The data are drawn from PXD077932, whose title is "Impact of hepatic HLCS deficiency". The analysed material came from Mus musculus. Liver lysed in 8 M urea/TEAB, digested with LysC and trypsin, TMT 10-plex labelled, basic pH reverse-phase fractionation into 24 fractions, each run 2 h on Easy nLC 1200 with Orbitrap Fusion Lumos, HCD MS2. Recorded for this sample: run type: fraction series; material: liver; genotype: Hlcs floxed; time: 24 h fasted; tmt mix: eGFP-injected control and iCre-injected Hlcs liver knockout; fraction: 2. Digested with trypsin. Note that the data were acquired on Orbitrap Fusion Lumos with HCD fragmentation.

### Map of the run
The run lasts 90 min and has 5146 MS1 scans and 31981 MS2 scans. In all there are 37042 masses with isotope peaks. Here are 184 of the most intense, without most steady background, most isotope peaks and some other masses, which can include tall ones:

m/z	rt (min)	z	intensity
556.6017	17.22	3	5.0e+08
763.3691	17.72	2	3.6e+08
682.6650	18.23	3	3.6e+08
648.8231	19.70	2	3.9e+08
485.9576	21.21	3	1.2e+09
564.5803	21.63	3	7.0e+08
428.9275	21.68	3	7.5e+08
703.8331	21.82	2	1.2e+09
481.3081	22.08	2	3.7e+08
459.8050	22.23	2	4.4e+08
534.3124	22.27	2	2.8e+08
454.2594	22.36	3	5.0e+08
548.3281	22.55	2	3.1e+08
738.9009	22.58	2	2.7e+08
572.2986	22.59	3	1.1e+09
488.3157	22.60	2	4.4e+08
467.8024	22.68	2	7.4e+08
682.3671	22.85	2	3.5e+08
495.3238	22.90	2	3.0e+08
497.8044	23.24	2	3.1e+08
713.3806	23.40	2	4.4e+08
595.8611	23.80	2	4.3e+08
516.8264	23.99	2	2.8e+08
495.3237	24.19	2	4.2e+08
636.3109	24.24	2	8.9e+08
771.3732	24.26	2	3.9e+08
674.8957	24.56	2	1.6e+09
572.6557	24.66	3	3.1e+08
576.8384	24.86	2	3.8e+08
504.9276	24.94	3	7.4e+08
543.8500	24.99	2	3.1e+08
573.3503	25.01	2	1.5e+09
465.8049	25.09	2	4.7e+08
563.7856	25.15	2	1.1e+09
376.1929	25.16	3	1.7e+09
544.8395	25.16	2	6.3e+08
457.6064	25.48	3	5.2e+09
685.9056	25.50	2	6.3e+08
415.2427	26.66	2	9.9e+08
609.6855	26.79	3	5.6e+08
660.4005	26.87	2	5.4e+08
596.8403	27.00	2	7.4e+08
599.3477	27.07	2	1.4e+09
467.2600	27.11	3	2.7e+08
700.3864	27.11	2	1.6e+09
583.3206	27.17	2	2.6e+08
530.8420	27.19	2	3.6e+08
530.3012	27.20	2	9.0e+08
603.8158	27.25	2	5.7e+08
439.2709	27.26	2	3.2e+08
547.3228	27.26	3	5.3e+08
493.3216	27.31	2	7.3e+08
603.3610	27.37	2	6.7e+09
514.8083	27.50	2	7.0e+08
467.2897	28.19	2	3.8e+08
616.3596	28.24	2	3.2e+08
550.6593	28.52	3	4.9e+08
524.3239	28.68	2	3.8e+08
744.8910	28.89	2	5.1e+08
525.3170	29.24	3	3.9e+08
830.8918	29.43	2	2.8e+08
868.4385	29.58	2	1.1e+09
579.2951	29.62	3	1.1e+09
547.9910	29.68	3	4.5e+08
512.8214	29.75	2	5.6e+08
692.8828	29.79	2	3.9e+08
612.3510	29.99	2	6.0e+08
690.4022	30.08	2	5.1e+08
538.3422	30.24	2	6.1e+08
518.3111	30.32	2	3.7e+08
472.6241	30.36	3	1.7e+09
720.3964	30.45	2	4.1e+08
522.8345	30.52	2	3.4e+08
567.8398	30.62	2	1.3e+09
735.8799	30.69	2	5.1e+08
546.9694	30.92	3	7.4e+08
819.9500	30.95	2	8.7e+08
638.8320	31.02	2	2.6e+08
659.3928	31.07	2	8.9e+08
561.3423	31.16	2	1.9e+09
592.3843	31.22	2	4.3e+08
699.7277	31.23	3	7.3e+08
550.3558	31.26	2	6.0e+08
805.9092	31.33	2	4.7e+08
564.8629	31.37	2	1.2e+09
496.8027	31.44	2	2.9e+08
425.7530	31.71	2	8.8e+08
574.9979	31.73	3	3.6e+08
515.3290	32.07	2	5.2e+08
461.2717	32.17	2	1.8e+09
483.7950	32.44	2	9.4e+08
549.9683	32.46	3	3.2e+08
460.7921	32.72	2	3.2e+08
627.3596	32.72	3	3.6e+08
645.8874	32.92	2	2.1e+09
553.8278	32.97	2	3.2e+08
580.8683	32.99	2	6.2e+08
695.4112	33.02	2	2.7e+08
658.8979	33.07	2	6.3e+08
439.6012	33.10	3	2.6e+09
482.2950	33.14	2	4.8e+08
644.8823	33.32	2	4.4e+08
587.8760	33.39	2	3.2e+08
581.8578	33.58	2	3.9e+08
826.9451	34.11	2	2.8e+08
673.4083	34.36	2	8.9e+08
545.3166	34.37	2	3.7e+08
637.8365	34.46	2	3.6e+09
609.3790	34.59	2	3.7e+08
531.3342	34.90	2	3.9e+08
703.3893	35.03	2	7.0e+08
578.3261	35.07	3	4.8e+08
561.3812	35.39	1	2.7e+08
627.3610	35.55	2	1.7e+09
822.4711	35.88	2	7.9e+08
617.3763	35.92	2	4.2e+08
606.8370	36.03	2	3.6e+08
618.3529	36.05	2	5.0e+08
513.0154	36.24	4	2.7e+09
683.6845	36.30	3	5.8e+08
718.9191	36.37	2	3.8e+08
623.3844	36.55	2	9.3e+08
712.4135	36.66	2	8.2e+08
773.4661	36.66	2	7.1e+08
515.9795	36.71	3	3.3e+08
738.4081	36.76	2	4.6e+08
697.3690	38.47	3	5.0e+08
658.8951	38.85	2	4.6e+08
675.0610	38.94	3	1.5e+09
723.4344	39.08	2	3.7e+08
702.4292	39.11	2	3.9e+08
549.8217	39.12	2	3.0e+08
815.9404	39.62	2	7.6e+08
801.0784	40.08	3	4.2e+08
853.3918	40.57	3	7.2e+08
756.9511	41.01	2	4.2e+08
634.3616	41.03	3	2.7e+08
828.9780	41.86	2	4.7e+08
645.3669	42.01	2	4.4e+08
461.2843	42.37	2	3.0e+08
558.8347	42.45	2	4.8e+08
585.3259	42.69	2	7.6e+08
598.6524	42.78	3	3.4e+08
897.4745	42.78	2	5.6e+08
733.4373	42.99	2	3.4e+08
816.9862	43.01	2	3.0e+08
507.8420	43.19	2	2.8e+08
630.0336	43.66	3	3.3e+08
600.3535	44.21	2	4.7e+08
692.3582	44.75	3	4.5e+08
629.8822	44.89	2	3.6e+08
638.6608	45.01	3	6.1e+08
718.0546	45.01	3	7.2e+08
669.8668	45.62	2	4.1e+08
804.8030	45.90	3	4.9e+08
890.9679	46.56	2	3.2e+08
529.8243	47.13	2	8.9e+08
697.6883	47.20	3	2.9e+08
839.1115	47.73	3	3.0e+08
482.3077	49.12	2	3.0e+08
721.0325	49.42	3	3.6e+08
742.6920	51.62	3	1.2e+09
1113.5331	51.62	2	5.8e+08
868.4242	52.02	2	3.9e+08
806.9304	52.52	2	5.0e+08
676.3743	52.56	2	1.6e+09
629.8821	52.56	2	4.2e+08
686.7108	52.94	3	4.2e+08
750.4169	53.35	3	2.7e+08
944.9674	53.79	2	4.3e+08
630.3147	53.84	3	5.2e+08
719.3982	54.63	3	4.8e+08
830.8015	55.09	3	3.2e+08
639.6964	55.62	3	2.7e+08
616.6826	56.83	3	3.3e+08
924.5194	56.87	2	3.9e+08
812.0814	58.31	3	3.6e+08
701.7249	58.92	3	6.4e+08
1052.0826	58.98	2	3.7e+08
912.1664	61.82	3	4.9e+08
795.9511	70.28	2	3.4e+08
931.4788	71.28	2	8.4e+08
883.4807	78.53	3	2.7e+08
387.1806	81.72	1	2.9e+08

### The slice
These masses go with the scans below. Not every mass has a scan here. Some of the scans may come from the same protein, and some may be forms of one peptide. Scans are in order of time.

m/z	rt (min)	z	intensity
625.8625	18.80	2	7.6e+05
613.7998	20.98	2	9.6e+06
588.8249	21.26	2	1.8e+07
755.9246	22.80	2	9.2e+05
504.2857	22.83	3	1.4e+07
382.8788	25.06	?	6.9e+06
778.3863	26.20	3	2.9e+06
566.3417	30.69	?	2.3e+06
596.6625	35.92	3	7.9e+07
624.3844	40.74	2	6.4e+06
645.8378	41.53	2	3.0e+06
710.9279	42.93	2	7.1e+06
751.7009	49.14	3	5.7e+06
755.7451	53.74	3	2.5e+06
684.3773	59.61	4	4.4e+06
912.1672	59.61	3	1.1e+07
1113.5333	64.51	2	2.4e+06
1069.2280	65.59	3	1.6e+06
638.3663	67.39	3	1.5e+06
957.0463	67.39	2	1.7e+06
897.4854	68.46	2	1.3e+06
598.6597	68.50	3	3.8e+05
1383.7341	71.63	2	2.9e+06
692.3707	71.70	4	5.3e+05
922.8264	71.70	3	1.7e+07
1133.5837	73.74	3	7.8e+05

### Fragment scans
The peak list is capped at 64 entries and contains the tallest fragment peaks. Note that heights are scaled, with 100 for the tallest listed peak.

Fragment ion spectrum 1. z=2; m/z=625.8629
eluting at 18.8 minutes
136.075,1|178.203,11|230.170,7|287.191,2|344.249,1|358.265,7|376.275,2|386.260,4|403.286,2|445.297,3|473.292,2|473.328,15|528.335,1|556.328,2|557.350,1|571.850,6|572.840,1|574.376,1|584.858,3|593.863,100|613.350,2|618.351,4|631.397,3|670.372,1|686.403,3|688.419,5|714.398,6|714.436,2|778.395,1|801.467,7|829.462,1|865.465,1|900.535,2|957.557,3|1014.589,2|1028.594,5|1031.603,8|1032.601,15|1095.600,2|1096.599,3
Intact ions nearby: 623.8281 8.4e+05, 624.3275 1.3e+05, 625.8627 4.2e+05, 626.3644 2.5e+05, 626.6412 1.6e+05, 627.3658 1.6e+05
Sequence: (tmt)-GVSM(ox)GTPK(tmt)
Probability: 0.99
Peak labels:
230.170: whole tag
287.191: b1
358.265: a2
376.275: y1
386.260: b2
445.297: a3
473.292: b3
473.328: y2
556.328: b4-CH4SO
557.350: y3-NH3
574.376: y3
593.863: precursor-CH4SO++
613.350: b5-CH4SO
631.397: y4
714.398: b6-CH4SO
714.436: y5-CH4SO
778.395: b6
801.467: y6-CH4SO
865.465: y6
900.535: y7-CH4SO

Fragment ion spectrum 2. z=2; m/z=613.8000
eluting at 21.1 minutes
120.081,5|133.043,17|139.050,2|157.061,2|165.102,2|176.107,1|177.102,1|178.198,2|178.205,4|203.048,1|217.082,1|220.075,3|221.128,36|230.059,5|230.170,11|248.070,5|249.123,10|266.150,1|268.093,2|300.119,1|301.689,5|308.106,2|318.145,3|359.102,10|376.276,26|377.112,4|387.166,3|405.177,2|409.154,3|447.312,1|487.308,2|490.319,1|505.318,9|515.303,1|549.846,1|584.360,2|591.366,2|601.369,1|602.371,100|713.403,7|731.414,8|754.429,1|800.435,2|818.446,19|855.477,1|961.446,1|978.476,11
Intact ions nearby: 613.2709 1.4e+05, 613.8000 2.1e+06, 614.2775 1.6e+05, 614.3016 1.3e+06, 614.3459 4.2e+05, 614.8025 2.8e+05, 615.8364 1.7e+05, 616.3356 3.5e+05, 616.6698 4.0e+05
Sequence: TFC(cam)SEPEK(tmt)
Probability: 0.99
Peak labels:
120.081: Imm-F
133.043: Imm-C(cam)
217.082: int. SE
220.075: int. C(cam)S-CO
221.128: a2
230.059: int. C(cam)S-H2O
230.170: whole tag
248.070: int. C(cam)S
249.123: b2
308.106: int. FC(cam)
359.102: int. C(cam)SE-H2O
376.276: y1
377.112: int. C(cam)SE
409.154: b3
487.308: y2-H2O
505.318: y2
584.360: y3-H2O
602.371: y3
713.403: y4-H2O
731.414: y4
800.435: y5-H2O
818.446: y5
961.446: y6-NH3
978.476: y6

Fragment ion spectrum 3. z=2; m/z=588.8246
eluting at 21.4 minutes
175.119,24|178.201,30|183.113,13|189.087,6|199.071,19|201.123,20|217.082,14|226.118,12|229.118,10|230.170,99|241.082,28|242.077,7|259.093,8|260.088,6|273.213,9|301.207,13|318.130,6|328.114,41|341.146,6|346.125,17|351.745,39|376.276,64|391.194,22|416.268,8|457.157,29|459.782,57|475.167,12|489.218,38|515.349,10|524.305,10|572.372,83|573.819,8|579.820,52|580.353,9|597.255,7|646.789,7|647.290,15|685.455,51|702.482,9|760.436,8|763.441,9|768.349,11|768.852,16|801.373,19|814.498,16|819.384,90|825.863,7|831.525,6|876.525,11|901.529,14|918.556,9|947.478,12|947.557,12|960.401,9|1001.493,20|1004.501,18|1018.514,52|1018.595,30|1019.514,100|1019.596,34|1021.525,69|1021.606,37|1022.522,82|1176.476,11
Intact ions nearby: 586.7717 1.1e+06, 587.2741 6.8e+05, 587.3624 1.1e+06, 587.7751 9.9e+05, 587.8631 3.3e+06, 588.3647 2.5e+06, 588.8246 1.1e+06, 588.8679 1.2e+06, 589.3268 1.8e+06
Sequence: (ac)-SESELGRK(tmt)
Probability: 0.99
Peak labels:
230.170: whole tag
241.082: b2-H2O
259.093: b2
318.130: a3
328.114: b3-H2O
346.125: b3
351.745: y4++
376.276: y1
416.268: y5++
457.157: b4-H2O
459.782: y6++
475.167: b4
515.349: y2-NH3
524.305: y7++
572.372: y3-NH3
579.820: precursor-H2O++
685.455: y4-NH3
702.482: y4
801.373: b7
814.498: y5-NH3
831.525: y5
901.529: y6-NH3
918.556: y6

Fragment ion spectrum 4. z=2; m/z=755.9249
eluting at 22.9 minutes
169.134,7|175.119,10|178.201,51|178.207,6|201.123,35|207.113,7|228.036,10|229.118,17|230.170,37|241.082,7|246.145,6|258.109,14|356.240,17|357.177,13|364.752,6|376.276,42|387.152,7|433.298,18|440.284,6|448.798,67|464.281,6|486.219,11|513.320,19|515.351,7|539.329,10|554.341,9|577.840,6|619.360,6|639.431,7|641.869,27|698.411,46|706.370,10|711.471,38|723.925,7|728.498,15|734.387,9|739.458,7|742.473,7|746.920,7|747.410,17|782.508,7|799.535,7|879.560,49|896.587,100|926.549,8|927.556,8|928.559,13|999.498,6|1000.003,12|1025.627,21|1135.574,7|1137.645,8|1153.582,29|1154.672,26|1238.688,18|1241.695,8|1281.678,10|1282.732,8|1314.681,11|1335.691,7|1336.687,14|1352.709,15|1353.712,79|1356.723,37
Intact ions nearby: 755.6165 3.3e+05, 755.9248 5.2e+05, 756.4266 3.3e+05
Sequence: DLQEEPAPVRK(tmt)
Probability: 0.99
Peak labels:
201.123: a2
229.118: b2
230.170: whole tag
258.109: int. QE
357.177: b3
376.276: y1
387.152: int. QEE
440.284: y6-NH3++
448.798: y6++
486.219: b4
513.320: y7++
515.351: y2-NH3
577.840: y8++
641.869: y9++
698.411: y10++
711.471: y4-NH3
728.498: y4
746.920: precursor-H2O++
747.410: precursor-NH3++
782.508: y5-NH3
799.535: y5
879.560: y6-NH3
896.587: y6
1025.627: y7
1135.574: b10
1137.645: y8-NH3
1154.672: y8
1282.732: y9

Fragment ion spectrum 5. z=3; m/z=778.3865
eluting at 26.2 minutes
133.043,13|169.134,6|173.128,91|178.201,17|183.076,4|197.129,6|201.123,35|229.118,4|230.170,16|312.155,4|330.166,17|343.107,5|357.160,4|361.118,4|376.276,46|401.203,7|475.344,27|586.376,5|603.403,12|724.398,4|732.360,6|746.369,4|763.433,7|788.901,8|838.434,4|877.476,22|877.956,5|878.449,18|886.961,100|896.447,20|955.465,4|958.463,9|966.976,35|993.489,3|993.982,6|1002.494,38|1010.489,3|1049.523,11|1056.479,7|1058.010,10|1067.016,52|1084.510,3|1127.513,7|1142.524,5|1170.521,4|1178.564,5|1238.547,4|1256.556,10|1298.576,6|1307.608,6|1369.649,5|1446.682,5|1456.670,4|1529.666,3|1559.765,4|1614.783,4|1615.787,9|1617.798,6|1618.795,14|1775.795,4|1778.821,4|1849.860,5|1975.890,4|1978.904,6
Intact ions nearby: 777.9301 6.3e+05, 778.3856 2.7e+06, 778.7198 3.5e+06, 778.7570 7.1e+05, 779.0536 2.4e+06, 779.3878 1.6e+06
Sequence: TVEAC(cam)PVIREEGDNC(cam)QVK(tmt)
Probability: 0.99
Peak labels:
133.043: Imm-C(cam)
169.134: int. PV-CO
173.128: a2
197.129: int. PV
201.123: b2
229.118: int. VE
230.170: whole tag
312.155: b3-H2O
330.166: b3
343.107: int. EAC(cam)-H2O
357.160: int. C(cam)PV
361.118: int. EAC(cam)
376.276: y1
401.203: b4
475.344: y2
586.376: y3-NH3
603.403: y3
724.398: int. PVIREE
732.360: y10++
763.433: y4
788.901: y11++
838.434: y12++
877.476: y5
877.956: y13-H2O++
878.449: y13-NH3++
886.961: y13++
958.463: y14-NH3++
966.976: y14++
993.489: y15-H2O++
993.982: y15-NH3++
1002.494: y15++
1049.523: y7
1058.010: y16-H2O++
1067.016: y16++
1178.564: y8
1307.608: y9
1446.682: y10-NH3
1456.670: b13
1559.765: y11-NH3

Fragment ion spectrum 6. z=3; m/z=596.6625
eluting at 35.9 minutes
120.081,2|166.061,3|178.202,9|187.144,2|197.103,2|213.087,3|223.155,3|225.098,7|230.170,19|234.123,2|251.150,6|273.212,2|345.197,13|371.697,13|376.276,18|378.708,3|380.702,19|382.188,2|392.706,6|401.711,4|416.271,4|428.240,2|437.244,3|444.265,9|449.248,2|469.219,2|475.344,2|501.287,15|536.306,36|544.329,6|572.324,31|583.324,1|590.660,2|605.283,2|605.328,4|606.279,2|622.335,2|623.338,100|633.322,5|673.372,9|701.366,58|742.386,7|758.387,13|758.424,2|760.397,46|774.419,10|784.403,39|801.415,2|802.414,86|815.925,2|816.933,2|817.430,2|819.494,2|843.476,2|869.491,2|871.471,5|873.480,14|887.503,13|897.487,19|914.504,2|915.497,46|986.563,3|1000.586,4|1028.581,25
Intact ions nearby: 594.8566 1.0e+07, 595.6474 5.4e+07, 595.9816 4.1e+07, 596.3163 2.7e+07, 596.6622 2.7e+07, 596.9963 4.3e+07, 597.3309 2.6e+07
Sequence: (tmt)-DVGAETLLHSC(cam)K(tmt)
Probability: 0.99
Peak labels:
197.103: int. HS-CO
223.155: int. LH-CO
225.098: int. HS
230.170: whole tag
251.150: int. LH
345.197: b1
371.697: y4-H2O++
376.276: y1
380.702: y4++
416.271: a2
428.240: y5-H2O++
437.244: y5++
444.265: b2
501.287: b3
536.306: y2
544.329: a4
572.324: b4
583.324: b9++
590.660: precursor-H2O+++
605.328: y3-H2O
623.338: y3
673.372: a5
701.366: b5
742.386: y4-H2O
760.397: y4
774.419: a6
784.403: b6-H2O
802.414: b6
873.480: y5
887.503: a7
897.487: b7-H2O
915.497: b7
986.563: y6
1000.586: a8
1028.581: b8

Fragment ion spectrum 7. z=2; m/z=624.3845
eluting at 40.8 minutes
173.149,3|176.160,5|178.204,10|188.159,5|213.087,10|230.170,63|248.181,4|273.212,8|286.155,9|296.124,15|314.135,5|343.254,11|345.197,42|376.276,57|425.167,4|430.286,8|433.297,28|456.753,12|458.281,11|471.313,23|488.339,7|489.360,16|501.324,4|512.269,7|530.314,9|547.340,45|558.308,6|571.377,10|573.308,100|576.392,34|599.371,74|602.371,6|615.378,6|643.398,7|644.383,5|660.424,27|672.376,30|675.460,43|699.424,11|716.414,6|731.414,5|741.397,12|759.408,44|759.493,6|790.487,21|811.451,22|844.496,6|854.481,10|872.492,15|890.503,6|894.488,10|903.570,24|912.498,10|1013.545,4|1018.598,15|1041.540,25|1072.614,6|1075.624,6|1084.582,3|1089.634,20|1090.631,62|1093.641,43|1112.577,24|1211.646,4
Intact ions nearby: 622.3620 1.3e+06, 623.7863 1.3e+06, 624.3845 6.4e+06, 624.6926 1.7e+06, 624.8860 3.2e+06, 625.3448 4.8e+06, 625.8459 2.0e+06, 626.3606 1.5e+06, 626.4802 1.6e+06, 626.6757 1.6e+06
Sequence: (tmt)-DLDVSIK(tmt)
Probability: 0.99
Peak labels:
230.170: whole tag
345.197: b1
376.276: y1
430.286: a2
458.281: b2
489.360: y2
573.308: b3
576.392: y3
615.378: precursor-H2O++
644.383: a4
672.376: b4
675.460: y4
731.414: a5
741.397: b5-H2O
759.408: b5
790.487: y5
844.496: a6
854.481: b6-H2O
872.492: b6
903.570: y6
Likely interfering peptide: (tmt)-LQQPDTEAVLNGK(tmt), 3+, precursor 624.36. Ions: y2 433.297, b2 471.313, y3 547.340, b3 599.371, y4 660.424, y5 759.493, b5 811.451, b6 912.498, b7 1041.540, b8 1112.577, b9 1211.646

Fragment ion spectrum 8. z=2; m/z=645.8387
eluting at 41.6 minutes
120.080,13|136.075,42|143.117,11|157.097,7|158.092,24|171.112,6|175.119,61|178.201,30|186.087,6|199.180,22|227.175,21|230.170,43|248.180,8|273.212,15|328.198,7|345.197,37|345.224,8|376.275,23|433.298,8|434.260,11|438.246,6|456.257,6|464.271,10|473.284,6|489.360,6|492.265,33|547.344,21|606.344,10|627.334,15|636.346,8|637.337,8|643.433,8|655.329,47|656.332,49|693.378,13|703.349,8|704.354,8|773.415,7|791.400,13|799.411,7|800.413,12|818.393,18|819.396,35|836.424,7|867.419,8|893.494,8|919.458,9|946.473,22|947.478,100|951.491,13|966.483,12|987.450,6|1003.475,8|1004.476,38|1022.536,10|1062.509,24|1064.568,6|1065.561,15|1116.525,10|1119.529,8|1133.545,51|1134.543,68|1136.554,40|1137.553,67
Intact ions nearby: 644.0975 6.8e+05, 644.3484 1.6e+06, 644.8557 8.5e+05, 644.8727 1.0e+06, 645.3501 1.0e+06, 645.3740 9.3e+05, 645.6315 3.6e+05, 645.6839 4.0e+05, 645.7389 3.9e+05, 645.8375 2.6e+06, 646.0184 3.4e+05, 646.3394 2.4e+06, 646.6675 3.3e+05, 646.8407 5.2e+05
Sequence: (tmt)-DFYYQGLR
Probability: 0.99
Peak labels:
120.080: Imm-F
136.075: Imm-Y
158.092: y1-NH3
175.119: y1
230.170: whole tag
328.198: y3-NH3
345.197: b1
345.224: y3
456.257: y4-NH3
464.271: a2
473.284: y4
492.265: b2
627.334: a3
636.346: y5
655.329: b3
799.411: y6
818.393: b4
946.473: y7
1003.475: b6

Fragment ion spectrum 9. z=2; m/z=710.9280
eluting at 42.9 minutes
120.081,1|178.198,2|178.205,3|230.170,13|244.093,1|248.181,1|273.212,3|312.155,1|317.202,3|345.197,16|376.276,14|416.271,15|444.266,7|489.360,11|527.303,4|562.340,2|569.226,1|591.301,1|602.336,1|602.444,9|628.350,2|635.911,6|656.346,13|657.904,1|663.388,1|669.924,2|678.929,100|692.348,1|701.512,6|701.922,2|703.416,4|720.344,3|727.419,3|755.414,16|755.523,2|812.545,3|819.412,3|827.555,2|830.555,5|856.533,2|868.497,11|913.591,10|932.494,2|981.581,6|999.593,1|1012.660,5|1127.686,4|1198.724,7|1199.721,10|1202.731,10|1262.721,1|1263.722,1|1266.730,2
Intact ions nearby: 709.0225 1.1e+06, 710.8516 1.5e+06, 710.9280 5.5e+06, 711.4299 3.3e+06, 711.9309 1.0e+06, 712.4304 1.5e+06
Sequence: (tmt)-DVM(ox)EVILK(tmt)
Probability: 0.99
Peak labels:
230.170: whole tag
317.202: a1
345.197: b1
376.276: y1
416.271: a2
444.266: b2
489.360: y2
527.303: b3-CH4SO
591.301: b3
602.444: y3
656.346: b4-CH4SO
678.929: precursor-CH4SO++
692.348: a4
701.512: y4
701.922: precursor-H2O++
720.344: b4
755.414: b5-CH4SO
812.545: y5-H2O
819.412: b5
830.555: y5
868.497: b6-CH4SO
913.591: y6-CH4SO
932.494: b6
981.581: b7-CH4SO
1012.660: y7-CH4SO

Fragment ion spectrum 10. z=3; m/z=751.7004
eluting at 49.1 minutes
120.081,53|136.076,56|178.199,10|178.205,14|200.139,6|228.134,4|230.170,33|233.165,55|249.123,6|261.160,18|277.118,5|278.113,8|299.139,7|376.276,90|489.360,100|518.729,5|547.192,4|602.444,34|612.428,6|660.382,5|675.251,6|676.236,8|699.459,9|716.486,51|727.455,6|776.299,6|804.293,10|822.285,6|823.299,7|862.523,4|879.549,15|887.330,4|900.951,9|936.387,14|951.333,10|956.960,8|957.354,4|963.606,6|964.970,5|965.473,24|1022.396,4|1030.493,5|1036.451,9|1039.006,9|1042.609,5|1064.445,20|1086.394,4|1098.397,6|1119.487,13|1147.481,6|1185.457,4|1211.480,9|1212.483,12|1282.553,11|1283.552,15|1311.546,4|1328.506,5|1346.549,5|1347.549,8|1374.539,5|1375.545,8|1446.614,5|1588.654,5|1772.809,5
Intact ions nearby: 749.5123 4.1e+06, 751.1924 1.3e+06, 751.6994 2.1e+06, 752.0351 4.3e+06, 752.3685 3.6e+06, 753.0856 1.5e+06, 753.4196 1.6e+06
Sequence: LFEC(cam)DRDQM(ox)YYNLLK(tmt)
Probability: 0.99
Peak labels:
120.081: Imm-F
136.076: Imm-Y
200.139: int. NL-CO
228.134: int. NL
230.170: whole tag
233.165: a2
249.123: int. FE-CO
261.160: b2
277.118: int. FE
278.113: int. YN
376.276: y1
489.360: y2
547.192: int. C(cam)DRD
602.444: y3
699.459: y4-NH3
716.486: y4
862.523: y5-NH3
879.549: y5
936.387: b7
1036.451: a8
1042.609: y6
1064.445: b8
1147.481: b9-CH4SO
1211.480: b9
1212.483: b9 13C
1346.549: a10
1347.549: a10 13C
1374.539: b10
1375.545: b10 13C

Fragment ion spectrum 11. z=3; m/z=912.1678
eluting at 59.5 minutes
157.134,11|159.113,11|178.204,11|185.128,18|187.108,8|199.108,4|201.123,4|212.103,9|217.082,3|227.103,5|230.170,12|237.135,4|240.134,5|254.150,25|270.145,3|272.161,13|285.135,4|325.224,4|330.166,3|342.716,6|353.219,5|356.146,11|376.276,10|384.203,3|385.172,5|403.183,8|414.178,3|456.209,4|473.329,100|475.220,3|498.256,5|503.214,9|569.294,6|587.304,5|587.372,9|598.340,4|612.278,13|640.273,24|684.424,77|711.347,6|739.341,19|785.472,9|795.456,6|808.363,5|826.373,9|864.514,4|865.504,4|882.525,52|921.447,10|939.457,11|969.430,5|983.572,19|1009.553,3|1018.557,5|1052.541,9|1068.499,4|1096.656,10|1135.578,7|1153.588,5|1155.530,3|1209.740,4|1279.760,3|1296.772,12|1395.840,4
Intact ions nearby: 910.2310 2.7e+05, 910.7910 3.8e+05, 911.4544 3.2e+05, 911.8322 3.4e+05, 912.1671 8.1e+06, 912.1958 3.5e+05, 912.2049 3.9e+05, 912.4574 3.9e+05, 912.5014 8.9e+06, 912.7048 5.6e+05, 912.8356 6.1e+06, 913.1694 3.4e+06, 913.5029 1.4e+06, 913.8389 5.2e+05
Sequence: IASVTDIPEEFHVSLLTPTPNPK(tmt)
Probability: 0.99
Peak labels:
157.134: a2
159.113: int. SV-CO
185.128: b2
187.108: int. SV
199.108: int. TP
201.123: int. VT
212.103: int. PN
217.082: int. TD
227.103: int. PE
230.170: whole tag
237.135: int. HV
254.150: b3-H2O
272.161: b3
285.135: int. FH
330.166: int. TDI
342.716: y4++
353.219: b4-H2O
356.146: int. PEE
376.276: y1
384.203: int. FHV
403.183: int. SVTD
414.178: int. EFH
473.329: y2
503.214: int. PEEF
569.294: b6-H2O
587.304: b6
587.372: y3
640.273: int. PEEFH
684.424: y4
739.341: int. PEEFHV
785.472: y5
864.514: y6-H2O
865.504: y6-NH3
882.525: y6
983.572: y7
1009.553: y16-NH3++
1096.656: y8
1209.740: y9
1296.772: y10
1395.840: y11

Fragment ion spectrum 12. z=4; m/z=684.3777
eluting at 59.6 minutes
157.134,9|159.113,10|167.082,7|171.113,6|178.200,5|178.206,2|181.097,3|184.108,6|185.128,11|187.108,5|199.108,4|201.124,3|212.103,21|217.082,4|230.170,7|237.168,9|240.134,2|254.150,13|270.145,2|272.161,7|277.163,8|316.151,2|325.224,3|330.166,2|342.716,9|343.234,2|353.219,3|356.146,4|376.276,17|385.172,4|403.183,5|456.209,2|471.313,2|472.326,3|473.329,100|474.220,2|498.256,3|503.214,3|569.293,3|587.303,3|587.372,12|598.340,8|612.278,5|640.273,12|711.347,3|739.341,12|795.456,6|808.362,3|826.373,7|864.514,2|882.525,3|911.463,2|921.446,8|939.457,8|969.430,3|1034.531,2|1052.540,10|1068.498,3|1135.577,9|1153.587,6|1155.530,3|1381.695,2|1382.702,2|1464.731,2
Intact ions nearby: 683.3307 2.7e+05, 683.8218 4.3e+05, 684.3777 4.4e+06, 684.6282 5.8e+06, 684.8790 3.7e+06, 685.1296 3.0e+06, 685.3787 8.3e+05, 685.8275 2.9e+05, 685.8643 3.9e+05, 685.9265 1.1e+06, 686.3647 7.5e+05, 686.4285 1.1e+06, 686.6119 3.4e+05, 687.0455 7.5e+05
Same neutral mass as scan 11, at another charge and at about the same time. The peaks in common include scan 11's b2, b3, b6, y1, y2, y3, y4++ and y6.
Sequence: IASVTDIPEEFHVSLLTPTPNPK(tmt)
Probability: 0.90
Peak labels:
157.134: a2
159.113: int. SV-CO
171.113: int. TP-CO
181.097: int. TP-H2O
184.108: int. PN-CO
185.128: b2
187.108: int. SV
199.108: int. TP
201.124: int. VT
212.103: int. PN
217.082: int. TD
230.170: whole tag
237.168: y2++
254.150: b3-H2O
272.161: b3
316.151: int. VTD
330.166: int. TDI
342.716: y4++
353.219: b4-H2O
356.146: int. PEE
376.276: y1
403.183: int. SVTD
473.329: y2
503.214: int. PEEF
569.293: b6-H2O
587.303: b6
587.372: y3
640.273: int. PEEFH
739.341: int. PEEFHV
864.514: y6-H2O
882.525: y6

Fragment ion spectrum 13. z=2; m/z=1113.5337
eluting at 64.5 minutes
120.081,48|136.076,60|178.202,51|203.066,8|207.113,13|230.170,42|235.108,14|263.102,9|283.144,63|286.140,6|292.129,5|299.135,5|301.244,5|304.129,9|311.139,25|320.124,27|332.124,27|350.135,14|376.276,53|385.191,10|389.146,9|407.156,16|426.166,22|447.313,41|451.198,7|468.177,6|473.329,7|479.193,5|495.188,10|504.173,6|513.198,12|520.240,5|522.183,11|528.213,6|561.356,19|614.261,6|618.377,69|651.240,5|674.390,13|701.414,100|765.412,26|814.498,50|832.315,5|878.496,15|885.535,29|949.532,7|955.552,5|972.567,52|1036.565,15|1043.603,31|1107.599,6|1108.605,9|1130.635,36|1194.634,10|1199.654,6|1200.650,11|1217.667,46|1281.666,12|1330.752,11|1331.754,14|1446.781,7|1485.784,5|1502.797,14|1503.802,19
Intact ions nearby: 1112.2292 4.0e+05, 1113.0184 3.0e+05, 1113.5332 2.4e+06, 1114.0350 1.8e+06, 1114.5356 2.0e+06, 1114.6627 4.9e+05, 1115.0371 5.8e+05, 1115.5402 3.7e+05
Sequence: not identified

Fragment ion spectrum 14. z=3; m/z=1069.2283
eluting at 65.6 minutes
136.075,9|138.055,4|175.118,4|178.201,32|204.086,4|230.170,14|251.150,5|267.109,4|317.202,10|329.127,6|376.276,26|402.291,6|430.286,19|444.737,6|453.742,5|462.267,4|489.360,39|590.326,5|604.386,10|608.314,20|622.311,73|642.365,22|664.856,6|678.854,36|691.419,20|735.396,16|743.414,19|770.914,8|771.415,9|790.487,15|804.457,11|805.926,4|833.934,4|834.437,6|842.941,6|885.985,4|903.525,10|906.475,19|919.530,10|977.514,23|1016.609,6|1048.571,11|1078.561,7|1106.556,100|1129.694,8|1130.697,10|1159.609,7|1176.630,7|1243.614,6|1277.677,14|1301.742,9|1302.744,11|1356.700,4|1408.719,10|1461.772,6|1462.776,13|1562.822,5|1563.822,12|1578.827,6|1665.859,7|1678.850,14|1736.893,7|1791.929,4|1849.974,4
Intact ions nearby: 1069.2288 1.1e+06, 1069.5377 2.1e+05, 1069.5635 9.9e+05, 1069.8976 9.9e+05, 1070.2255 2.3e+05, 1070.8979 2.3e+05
Sequence: (tmt)-SIPDTYAEHLIASGLMTQEEVSDIK(tmt)
Probability: 0.99
Peak labels:
136.075: Imm-Y
230.170: whole tag
251.150: int. HL
267.109: int. EH
317.202: b1
376.276: y1
402.291: a2
430.286: b2
489.360: y2
604.386: y3
622.311: b9++
642.365: b4
678.854: b10++
691.419: y4
735.396: b11++
743.414: b5
770.914: b12++
771.415: b12++ 13C
790.487: y5
833.934: b14-H2O++
834.437: b14-H2O++ 13C
842.941: b14++
906.475: b6
919.530: y6
977.514: b7
1048.571: y7
1078.561: a8
1106.556: b8
1159.609: y8-NH3
1176.630: y8
1243.614: b9
1277.677: y9
1356.700: b10
1408.719: y10
1578.827: y12
1665.859: y13
1736.893: y14
1849.974: y15

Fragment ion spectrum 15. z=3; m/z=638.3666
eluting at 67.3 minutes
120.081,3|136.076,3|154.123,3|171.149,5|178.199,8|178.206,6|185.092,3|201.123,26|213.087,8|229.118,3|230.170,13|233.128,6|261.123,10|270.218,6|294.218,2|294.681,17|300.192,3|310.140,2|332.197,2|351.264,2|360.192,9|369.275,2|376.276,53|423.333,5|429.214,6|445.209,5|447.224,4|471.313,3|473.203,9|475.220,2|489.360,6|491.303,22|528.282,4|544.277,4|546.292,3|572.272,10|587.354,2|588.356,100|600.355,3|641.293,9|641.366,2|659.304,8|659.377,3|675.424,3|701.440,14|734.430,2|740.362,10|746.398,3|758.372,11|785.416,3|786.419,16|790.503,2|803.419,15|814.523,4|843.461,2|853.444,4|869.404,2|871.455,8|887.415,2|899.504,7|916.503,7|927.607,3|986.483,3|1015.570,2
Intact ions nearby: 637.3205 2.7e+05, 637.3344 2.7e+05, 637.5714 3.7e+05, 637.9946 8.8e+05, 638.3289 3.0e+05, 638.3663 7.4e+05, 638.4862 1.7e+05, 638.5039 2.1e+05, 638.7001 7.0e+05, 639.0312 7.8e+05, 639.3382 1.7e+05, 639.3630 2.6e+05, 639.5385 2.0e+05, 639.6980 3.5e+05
Sequence: DLPDPYVSVLLLPDK(tmt)
Probability: 0.99
Peak labels:
136.076: Imm-Y
185.092: int. PD-CO
201.123: a2
213.087: int. PD
229.118: b2
230.170: whole tag
233.128: int. PY-CO
261.123: int. PY
294.681: y3++
300.192: int. SVL
310.140: int. PDP
360.192: int. PYV
376.276: y1
447.224: int. PYVS
473.203: int. PDPY
475.220: int. DPYV
491.303: y2
546.292: int. PYVSV
572.272: int. PDPYV
588.356: y3
659.304: int. PDPYVS
659.377: int. PYVSVL
701.440: y4
814.523: y5
869.404: b8-H2O
887.415: b8
927.607: y6
986.483: b9

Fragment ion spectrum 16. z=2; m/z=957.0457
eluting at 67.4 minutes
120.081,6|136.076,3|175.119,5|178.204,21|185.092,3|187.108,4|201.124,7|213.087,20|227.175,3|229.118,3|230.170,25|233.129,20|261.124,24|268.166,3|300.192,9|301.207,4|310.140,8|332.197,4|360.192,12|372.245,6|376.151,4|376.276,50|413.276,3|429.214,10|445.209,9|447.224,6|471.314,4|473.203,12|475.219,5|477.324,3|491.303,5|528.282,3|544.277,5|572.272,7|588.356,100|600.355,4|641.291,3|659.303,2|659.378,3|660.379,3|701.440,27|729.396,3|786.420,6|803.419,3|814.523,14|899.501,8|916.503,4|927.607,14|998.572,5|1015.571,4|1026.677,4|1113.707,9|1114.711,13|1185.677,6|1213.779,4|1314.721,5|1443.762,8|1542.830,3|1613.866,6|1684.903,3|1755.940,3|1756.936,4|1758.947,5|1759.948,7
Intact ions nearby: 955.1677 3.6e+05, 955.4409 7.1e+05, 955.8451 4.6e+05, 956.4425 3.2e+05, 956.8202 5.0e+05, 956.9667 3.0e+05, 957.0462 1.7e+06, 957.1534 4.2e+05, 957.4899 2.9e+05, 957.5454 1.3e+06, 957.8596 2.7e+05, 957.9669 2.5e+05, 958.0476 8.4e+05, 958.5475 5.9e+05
Same neutral mass as scan 15, at another charge and at about the same time. The peaks in common include scan 15's b2, y1, y2, y3, y4, y5 and y6.
Sequence: DLPDPYVSVLLLPDK(tmt)
Probability: 0.99
Peak labels:
136.076: Imm-Y
201.124: a2
229.118: b2
230.170: whole tag
300.192: int. SVL
310.140: int. PDP
360.192: int. PYV
376.151: int. DPY
376.276: y1
413.276: int. SVLL
447.224: int. PYVS
473.203: int. PDPY
475.219: int. DPYV
491.303: y2
572.272: int. PDPYV
588.356: y3
659.303: int. PDPYVS
659.378: int. PYVSVL
701.440: y4
814.523: y5
927.607: y6
1026.677: y7
1113.707: y8

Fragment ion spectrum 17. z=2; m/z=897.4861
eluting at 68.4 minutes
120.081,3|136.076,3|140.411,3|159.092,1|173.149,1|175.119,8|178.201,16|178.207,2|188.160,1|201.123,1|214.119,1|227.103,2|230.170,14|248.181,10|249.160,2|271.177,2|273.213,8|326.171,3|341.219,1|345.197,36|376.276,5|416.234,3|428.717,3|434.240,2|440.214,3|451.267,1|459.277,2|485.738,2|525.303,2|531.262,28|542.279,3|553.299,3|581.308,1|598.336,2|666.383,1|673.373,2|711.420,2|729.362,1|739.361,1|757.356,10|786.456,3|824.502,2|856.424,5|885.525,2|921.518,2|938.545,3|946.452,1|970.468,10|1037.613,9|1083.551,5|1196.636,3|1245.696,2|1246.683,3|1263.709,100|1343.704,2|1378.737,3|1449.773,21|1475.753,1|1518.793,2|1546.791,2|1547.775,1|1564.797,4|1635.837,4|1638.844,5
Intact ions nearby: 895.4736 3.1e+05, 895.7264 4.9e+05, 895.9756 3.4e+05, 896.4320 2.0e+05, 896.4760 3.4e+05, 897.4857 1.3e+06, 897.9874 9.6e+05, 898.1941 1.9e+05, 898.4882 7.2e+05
Sequence: (tmt)-N(deam)ADPEVNLLFYLR
Probability: 0.99
Peak labels:
120.081: Imm-F
136.076: Imm-Y
175.119: y1
214.119: int. VN
227.103: int. PE
230.170: whole tag
271.177: y2-NH3
326.171: int. PEV
341.219: int. NLL
345.197: b1
416.234: b2
434.240: y3-NH3
440.214: int. PEVN
451.267: y3
531.262: b3
553.299: int. PEVNL
581.308: y4-NH3
598.336: y4
666.383: int. PEVNLL
711.420: y5
729.362: a5
757.356: b5
824.502: y6
856.424: b6
921.518: y7-NH3
938.545: y7
970.468: b7
1037.613: y8
1083.551: b8
1196.636: b9
1245.696: y10-H2O
1246.683: y10-NH3
1263.709: y10
1343.704: b10
1378.737: y11
1449.773: y12

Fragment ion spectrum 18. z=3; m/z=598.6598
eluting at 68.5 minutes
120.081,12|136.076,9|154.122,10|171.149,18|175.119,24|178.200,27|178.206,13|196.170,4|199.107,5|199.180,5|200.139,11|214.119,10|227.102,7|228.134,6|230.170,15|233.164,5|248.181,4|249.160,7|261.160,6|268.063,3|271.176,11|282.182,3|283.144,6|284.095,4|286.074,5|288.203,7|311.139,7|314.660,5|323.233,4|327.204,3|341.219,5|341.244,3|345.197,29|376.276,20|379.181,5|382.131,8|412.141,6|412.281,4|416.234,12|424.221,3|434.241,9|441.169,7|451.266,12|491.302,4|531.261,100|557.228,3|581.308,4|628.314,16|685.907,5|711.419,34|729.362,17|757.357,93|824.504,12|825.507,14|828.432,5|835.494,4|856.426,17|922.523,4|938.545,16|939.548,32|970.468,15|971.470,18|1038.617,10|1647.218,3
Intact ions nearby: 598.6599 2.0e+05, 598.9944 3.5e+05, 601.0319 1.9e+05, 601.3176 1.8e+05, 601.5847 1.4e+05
Same neutral mass as scan 17, at another charge and at about the same time. Recurring here: that scan's b5, b6, b7, y1, y3, y5, y6 and y7.
Sequence: (tmt)-N(deam)ADPEVNLLFYLR
Probability: 0.99
Peak labels:
120.081: Imm-F
136.076: Imm-Y
175.119: y1
199.107: int. PE-CO
200.139: int. NL-CO
214.119: int. VN
227.102: int. PE
228.134: int. NL
230.170: whole tag
233.164: int. LF-CO
261.160: int. LF
271.176: y2-NH3
283.144: int. FY-CO
288.203: y2
311.139: int. FY
327.204: int. VNL
341.219: int. NLL
345.197: b1
416.234: b2
424.221: int. LFY
434.241: y3-NH3
451.266: y3
531.261: b3
581.308: y4-NH3
628.314: b4
711.419: y5
729.362: a5
757.357: b5
824.504: y6
828.432: a6
856.426: b6
938.545: y7
970.468: b7
971.470: b7 13C

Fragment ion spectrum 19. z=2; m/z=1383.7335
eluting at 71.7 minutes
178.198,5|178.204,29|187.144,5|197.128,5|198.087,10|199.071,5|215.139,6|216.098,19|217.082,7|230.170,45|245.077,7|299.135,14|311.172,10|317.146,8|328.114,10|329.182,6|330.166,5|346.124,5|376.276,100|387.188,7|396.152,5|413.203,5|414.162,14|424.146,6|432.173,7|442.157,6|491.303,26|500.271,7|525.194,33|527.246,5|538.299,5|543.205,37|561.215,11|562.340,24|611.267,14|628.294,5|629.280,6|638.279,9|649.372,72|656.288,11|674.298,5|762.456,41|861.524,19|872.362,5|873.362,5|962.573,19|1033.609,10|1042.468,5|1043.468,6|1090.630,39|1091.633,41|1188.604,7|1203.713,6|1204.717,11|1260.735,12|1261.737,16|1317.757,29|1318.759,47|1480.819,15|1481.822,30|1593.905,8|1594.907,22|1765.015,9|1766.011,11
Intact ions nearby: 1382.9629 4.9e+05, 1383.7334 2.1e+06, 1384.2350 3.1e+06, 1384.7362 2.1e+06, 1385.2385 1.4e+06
Sequence: EDTNTITDLGILYGGIGATVISADK(tmt)
Probability: 0.99
Peak labels:
187.144: int. TI-CO
197.128: int. TI-H2O
198.087: int. TN-H2O
215.139: int. TI
216.098: int. TN
217.082: a2
230.170: whole tag
245.077: b2
299.135: int. TNT-H2O
311.172: int. NTI-H2O
317.146: int. TNT
328.114: b3-H2O
329.182: int. NTI
330.166: int. ITD
346.124: b3
376.276: y1
387.188: int. TDLG
432.173: int. DTNT
442.157: b4-H2O
491.303: y2
543.205: b5-H2O
561.215: b5
562.340: y3
649.372: y4
656.288: b6-H2O
674.298: b6
762.456: y5
861.524: y6
872.362: b8-H2O
873.362: b8-H2O 13C
962.573: y7
1033.609: y8
1042.468: b10-H2O
1043.468: b10-H2O 13C
1090.630: y9
1091.633: y9 13C
1203.713: y10
1260.735: y11
1261.737: y11 13C
1317.757: y12
1480.819: y13
1593.905: y14

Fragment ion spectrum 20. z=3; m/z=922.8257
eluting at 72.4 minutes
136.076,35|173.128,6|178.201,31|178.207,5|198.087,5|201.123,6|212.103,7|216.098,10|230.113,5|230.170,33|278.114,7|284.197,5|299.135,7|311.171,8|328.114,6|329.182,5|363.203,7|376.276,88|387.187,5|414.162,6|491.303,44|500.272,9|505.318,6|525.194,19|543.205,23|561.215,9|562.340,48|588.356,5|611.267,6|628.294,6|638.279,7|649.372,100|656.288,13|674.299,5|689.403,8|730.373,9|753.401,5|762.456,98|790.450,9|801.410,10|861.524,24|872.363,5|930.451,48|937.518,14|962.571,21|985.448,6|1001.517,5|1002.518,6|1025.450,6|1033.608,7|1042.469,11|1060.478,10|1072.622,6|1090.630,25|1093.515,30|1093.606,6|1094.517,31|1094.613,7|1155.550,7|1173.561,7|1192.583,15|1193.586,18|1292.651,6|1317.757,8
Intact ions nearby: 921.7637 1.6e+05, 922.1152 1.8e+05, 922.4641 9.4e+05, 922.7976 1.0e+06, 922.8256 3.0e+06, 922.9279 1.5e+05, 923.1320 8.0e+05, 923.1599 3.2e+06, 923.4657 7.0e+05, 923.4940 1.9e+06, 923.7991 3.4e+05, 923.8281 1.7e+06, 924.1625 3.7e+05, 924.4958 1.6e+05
The same neutral mass as scan 19, in a different charge state. Shared peaks include that scan's y3, y4, y5, y6, y7, y8, y9 and y12.
Sequence: EDTNTITDLGILYGGIGATVISADK(tmt)
Probability: 0.99
Peak labels:
136.076: Imm-Y
173.128: int. TV-CO
198.087: int. TN-H2O
201.123: int. TV
212.103: int. GAT-H2O
216.098: int. TN
230.113: int. GAT
230.170: whole tag
278.114: int. YGG
284.197: int. LGI
311.171: int. NTI-H2O
328.114: b3-H2O
329.182: int. NTI
376.276: y1
387.187: int. TDLG
491.303: y2
543.205: b5-H2O
561.215: b5
562.340: y3
649.372: y4
656.288: b6-H2O
674.299: b6
762.456: y5
861.524: y6
872.363: b8-H2O
962.571: y7
985.448: b9-H2O
1033.608: y8
1042.469: b10-H2O
1060.478: b10
1072.622: y9-H2O
1090.630: y9
1155.550: b11-H2O
1173.561: b11
1317.757: y12

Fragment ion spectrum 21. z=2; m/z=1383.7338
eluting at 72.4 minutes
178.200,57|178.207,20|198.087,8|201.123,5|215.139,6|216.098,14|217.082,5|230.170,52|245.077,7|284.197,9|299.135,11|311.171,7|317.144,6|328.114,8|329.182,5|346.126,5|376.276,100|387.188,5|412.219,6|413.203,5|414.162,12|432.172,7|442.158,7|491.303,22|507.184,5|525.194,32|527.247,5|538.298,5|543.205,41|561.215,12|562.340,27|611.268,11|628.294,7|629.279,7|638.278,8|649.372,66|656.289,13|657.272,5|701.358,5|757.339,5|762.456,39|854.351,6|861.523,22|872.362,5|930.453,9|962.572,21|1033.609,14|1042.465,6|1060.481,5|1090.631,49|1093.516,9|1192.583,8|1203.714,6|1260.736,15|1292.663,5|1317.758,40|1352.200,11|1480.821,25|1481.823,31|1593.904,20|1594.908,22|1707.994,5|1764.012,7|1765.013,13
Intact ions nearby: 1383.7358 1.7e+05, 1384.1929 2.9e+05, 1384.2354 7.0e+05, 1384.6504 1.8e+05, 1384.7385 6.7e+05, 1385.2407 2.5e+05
Same precursor as scan 19. Recurring here: scan 19's y7, y8, y9, y10, y11, y12, y13 and y14.
Sequence: EDTNTITDLGILYGGIGATVISADK(tmt)
Probability: 0.99
Peak labels:
198.087: int. TN-H2O
201.123: int. TV
215.139: int. TI
216.098: int. TN
217.082: a2
230.170: whole tag
245.077: b2
284.197: int. LGI
299.135: int. TNT-H2O
311.171: int. NTI-H2O
317.144: int. TNT
328.114: b3-H2O
329.182: int. NTI
346.126: b3
376.276: y1
387.188: int. TDLG
432.172: int. DTNT
442.158: b4-H2O
491.303: y2
543.205: b5-H2O
561.215: b5
562.340: y3
649.372: y4
656.289: b6-H2O
657.272: b6-NH3
757.339: b7-H2O
762.456: y5
861.523: y6
872.362: b8-H2O
962.572: y7
1033.609: y8
1042.465: b10-H2O
1060.481: b10
1090.631: y9
1203.714: y10
1260.736: y11
1317.758: y12
1480.821: y13
1481.823: y13 13C
1593.904: y14
1594.908: y14 13C
1764.012: y16
1765.013: y16 13C

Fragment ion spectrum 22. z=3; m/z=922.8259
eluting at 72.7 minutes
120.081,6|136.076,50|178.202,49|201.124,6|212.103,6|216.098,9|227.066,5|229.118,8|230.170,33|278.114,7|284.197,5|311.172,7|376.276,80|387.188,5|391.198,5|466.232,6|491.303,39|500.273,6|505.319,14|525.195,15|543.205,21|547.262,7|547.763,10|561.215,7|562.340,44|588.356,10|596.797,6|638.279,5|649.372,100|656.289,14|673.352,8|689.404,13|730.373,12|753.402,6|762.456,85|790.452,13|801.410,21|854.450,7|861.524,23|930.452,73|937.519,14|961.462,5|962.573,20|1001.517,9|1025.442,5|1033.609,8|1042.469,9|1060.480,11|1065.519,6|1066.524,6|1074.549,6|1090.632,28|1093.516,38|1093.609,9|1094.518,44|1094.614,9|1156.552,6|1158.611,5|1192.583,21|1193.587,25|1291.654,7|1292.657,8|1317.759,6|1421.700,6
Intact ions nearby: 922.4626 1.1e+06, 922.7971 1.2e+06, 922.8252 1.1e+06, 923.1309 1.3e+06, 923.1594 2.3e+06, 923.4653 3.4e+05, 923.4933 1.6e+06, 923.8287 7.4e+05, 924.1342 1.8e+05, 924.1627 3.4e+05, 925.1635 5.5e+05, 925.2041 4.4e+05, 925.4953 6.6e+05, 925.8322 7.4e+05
Same precursor as scan 20 and at about the same time. Recurring here: that scan's y3, y4, y5, y6, y7, y8, y9 and y12.
Sequence: EDTNTITDLGILYGGIGATVISADK(tmt)
Probability: 0.99
Peak labels:
136.076: Imm-Y
201.124: int. TV
216.098: int. TN
227.066: b2-H2O
229.118: int. DL
230.170: whole tag
278.114: int. YGG
284.197: int. LGI
376.276: y1
387.188: int. TDLG
391.198: int. LYGG
491.303: y2
543.205: b5-H2O
561.215: b5
562.340: y3
649.372: y4
656.289: b6-H2O
762.456: y5
861.524: y6
962.573: y7
1033.609: y8
1042.469: b10-H2O
1060.480: b10
1090.632: y9
1317.759: y12

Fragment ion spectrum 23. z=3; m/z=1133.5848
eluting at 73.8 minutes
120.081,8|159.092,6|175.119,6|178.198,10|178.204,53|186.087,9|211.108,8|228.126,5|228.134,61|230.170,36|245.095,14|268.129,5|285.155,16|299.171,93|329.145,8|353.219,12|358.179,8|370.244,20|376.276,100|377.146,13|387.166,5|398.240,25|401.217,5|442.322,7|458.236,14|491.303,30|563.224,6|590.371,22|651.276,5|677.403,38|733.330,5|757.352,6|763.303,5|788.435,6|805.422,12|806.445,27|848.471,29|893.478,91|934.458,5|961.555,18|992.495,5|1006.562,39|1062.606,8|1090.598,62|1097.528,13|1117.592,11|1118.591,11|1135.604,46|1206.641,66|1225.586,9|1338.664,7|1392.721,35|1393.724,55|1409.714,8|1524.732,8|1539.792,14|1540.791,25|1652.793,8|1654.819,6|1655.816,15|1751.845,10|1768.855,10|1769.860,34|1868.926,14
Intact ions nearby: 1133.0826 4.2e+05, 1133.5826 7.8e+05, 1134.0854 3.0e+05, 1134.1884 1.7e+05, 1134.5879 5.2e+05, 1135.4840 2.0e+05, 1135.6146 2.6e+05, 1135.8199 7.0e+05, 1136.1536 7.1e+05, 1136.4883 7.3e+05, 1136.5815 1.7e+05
Sequence: (tmt)-IVYQDIEPM(ox)IVTVQDALQYESFIGPER
Probability: 0.99
Peak labels:
120.081: Imm-F
175.119: y1
230.170: whole tag
401.217: y3
442.322: b2
458.236: y4
805.422: y7
848.471: b5
934.458: y8
961.555: b6
1062.606: a7
1090.598: b7
1097.528: y9
1225.586: y10
1338.664: y11
1409.714: y12
1524.732: y13
1652.793: y14
1751.845: y15

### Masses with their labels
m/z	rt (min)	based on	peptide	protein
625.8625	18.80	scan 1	(tmt)-GVSM(ox)GTPK(tmt)	Igf2r
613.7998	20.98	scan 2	TFC(cam)SEPEK(tmt)	Cp
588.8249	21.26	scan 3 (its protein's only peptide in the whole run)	(ac)-SESELGRK(tmt)	Micos10 (rests on one peptide)
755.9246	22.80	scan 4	DLQEEPAPVRK(tmt)	Lrpprc
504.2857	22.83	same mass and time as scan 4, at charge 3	DLQEEPAPVRK(tmt)	Lrpprc
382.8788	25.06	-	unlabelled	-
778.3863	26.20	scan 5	TVEAC(cam)PVIREEGDNC(cam)QVK(tmt)	Igf2r
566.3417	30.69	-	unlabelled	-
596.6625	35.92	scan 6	(tmt)-DVGAETLLHSC(cam)K(tmt)	Cndp2
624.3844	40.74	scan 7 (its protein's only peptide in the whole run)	(tmt)-DLDVSIK(tmt)	Ap1g1 (rests on one peptide)
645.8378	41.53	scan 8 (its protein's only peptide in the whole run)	(tmt)-DFYYQGLR	Hsd3b7 (rests on one peptide)
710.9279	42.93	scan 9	(tmt)-DVM(ox)EVILK(tmt)	L2hgdh
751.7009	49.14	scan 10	LFEC(cam)DRDQM(ox)YYNLLK(tmt)	Lrpprc
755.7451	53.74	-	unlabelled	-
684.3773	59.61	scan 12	IASVTDIPEEFHVSLLTPTPNPK(tmt)	Aox3
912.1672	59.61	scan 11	IASVTDIPEEFHVSLLTPTPNPK(tmt)	Aox3
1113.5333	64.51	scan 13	unlabelled	-
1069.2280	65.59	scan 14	(tmt)-SIPDTYAEHLIASGLMTQEEVSDIK(tmt)	Dhtkd1
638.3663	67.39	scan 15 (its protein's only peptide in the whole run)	DLPDPYVSVLLLPDK(tmt)	Esyt1 (rests on one peptide)
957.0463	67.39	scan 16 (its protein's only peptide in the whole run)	DLPDPYVSVLLLPDK(tmt)	Esyt1 (rests on one peptide)
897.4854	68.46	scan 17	(tmt)-N(deam)ADPEVNLLFYLR	Aox3
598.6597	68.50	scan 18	(tmt)-N(deam)ADPEVNLLFYLR	Aox3
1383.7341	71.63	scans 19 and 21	EDTNTITDLGILYGGIGATVISADK(tmt)	Aox3
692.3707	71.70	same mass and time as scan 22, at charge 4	EDTNTITDLGILYGGIGATVISADK(tmt)	Aox3
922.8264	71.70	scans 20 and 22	EDTNTITDLGILYGGIGATVISADK(tmt)	Aox3
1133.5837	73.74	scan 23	(tmt)-IVYQDIEPM(ox)IVTVQDALQYESFIGPER	Aox3

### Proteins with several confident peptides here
- Scans 1 and 5: 2 peptides of Cation-independent mannose-6-phosphate receptor (Igf2r, Q07113). These scans cover residues 1206-1223 and 1762-1769 of its 2483 residues.
- Scans 4 and 10: 2 peptides of Leucine-rich PPR motif-containing protein, mitochondrial (Lrpprc, Q6PB66). These scans cover residues 67-77 and 948-962 of its 1392 residues.
- Scans 11, 12, 17, 18, 19, 20, 21, 22 and 23: 4 peptides of Aldehyde oxidase 3 (Aox3, G3X982). These scans cover residues 23-35, 451-475, 691-717 and 1234-1256 of its 1335 residues.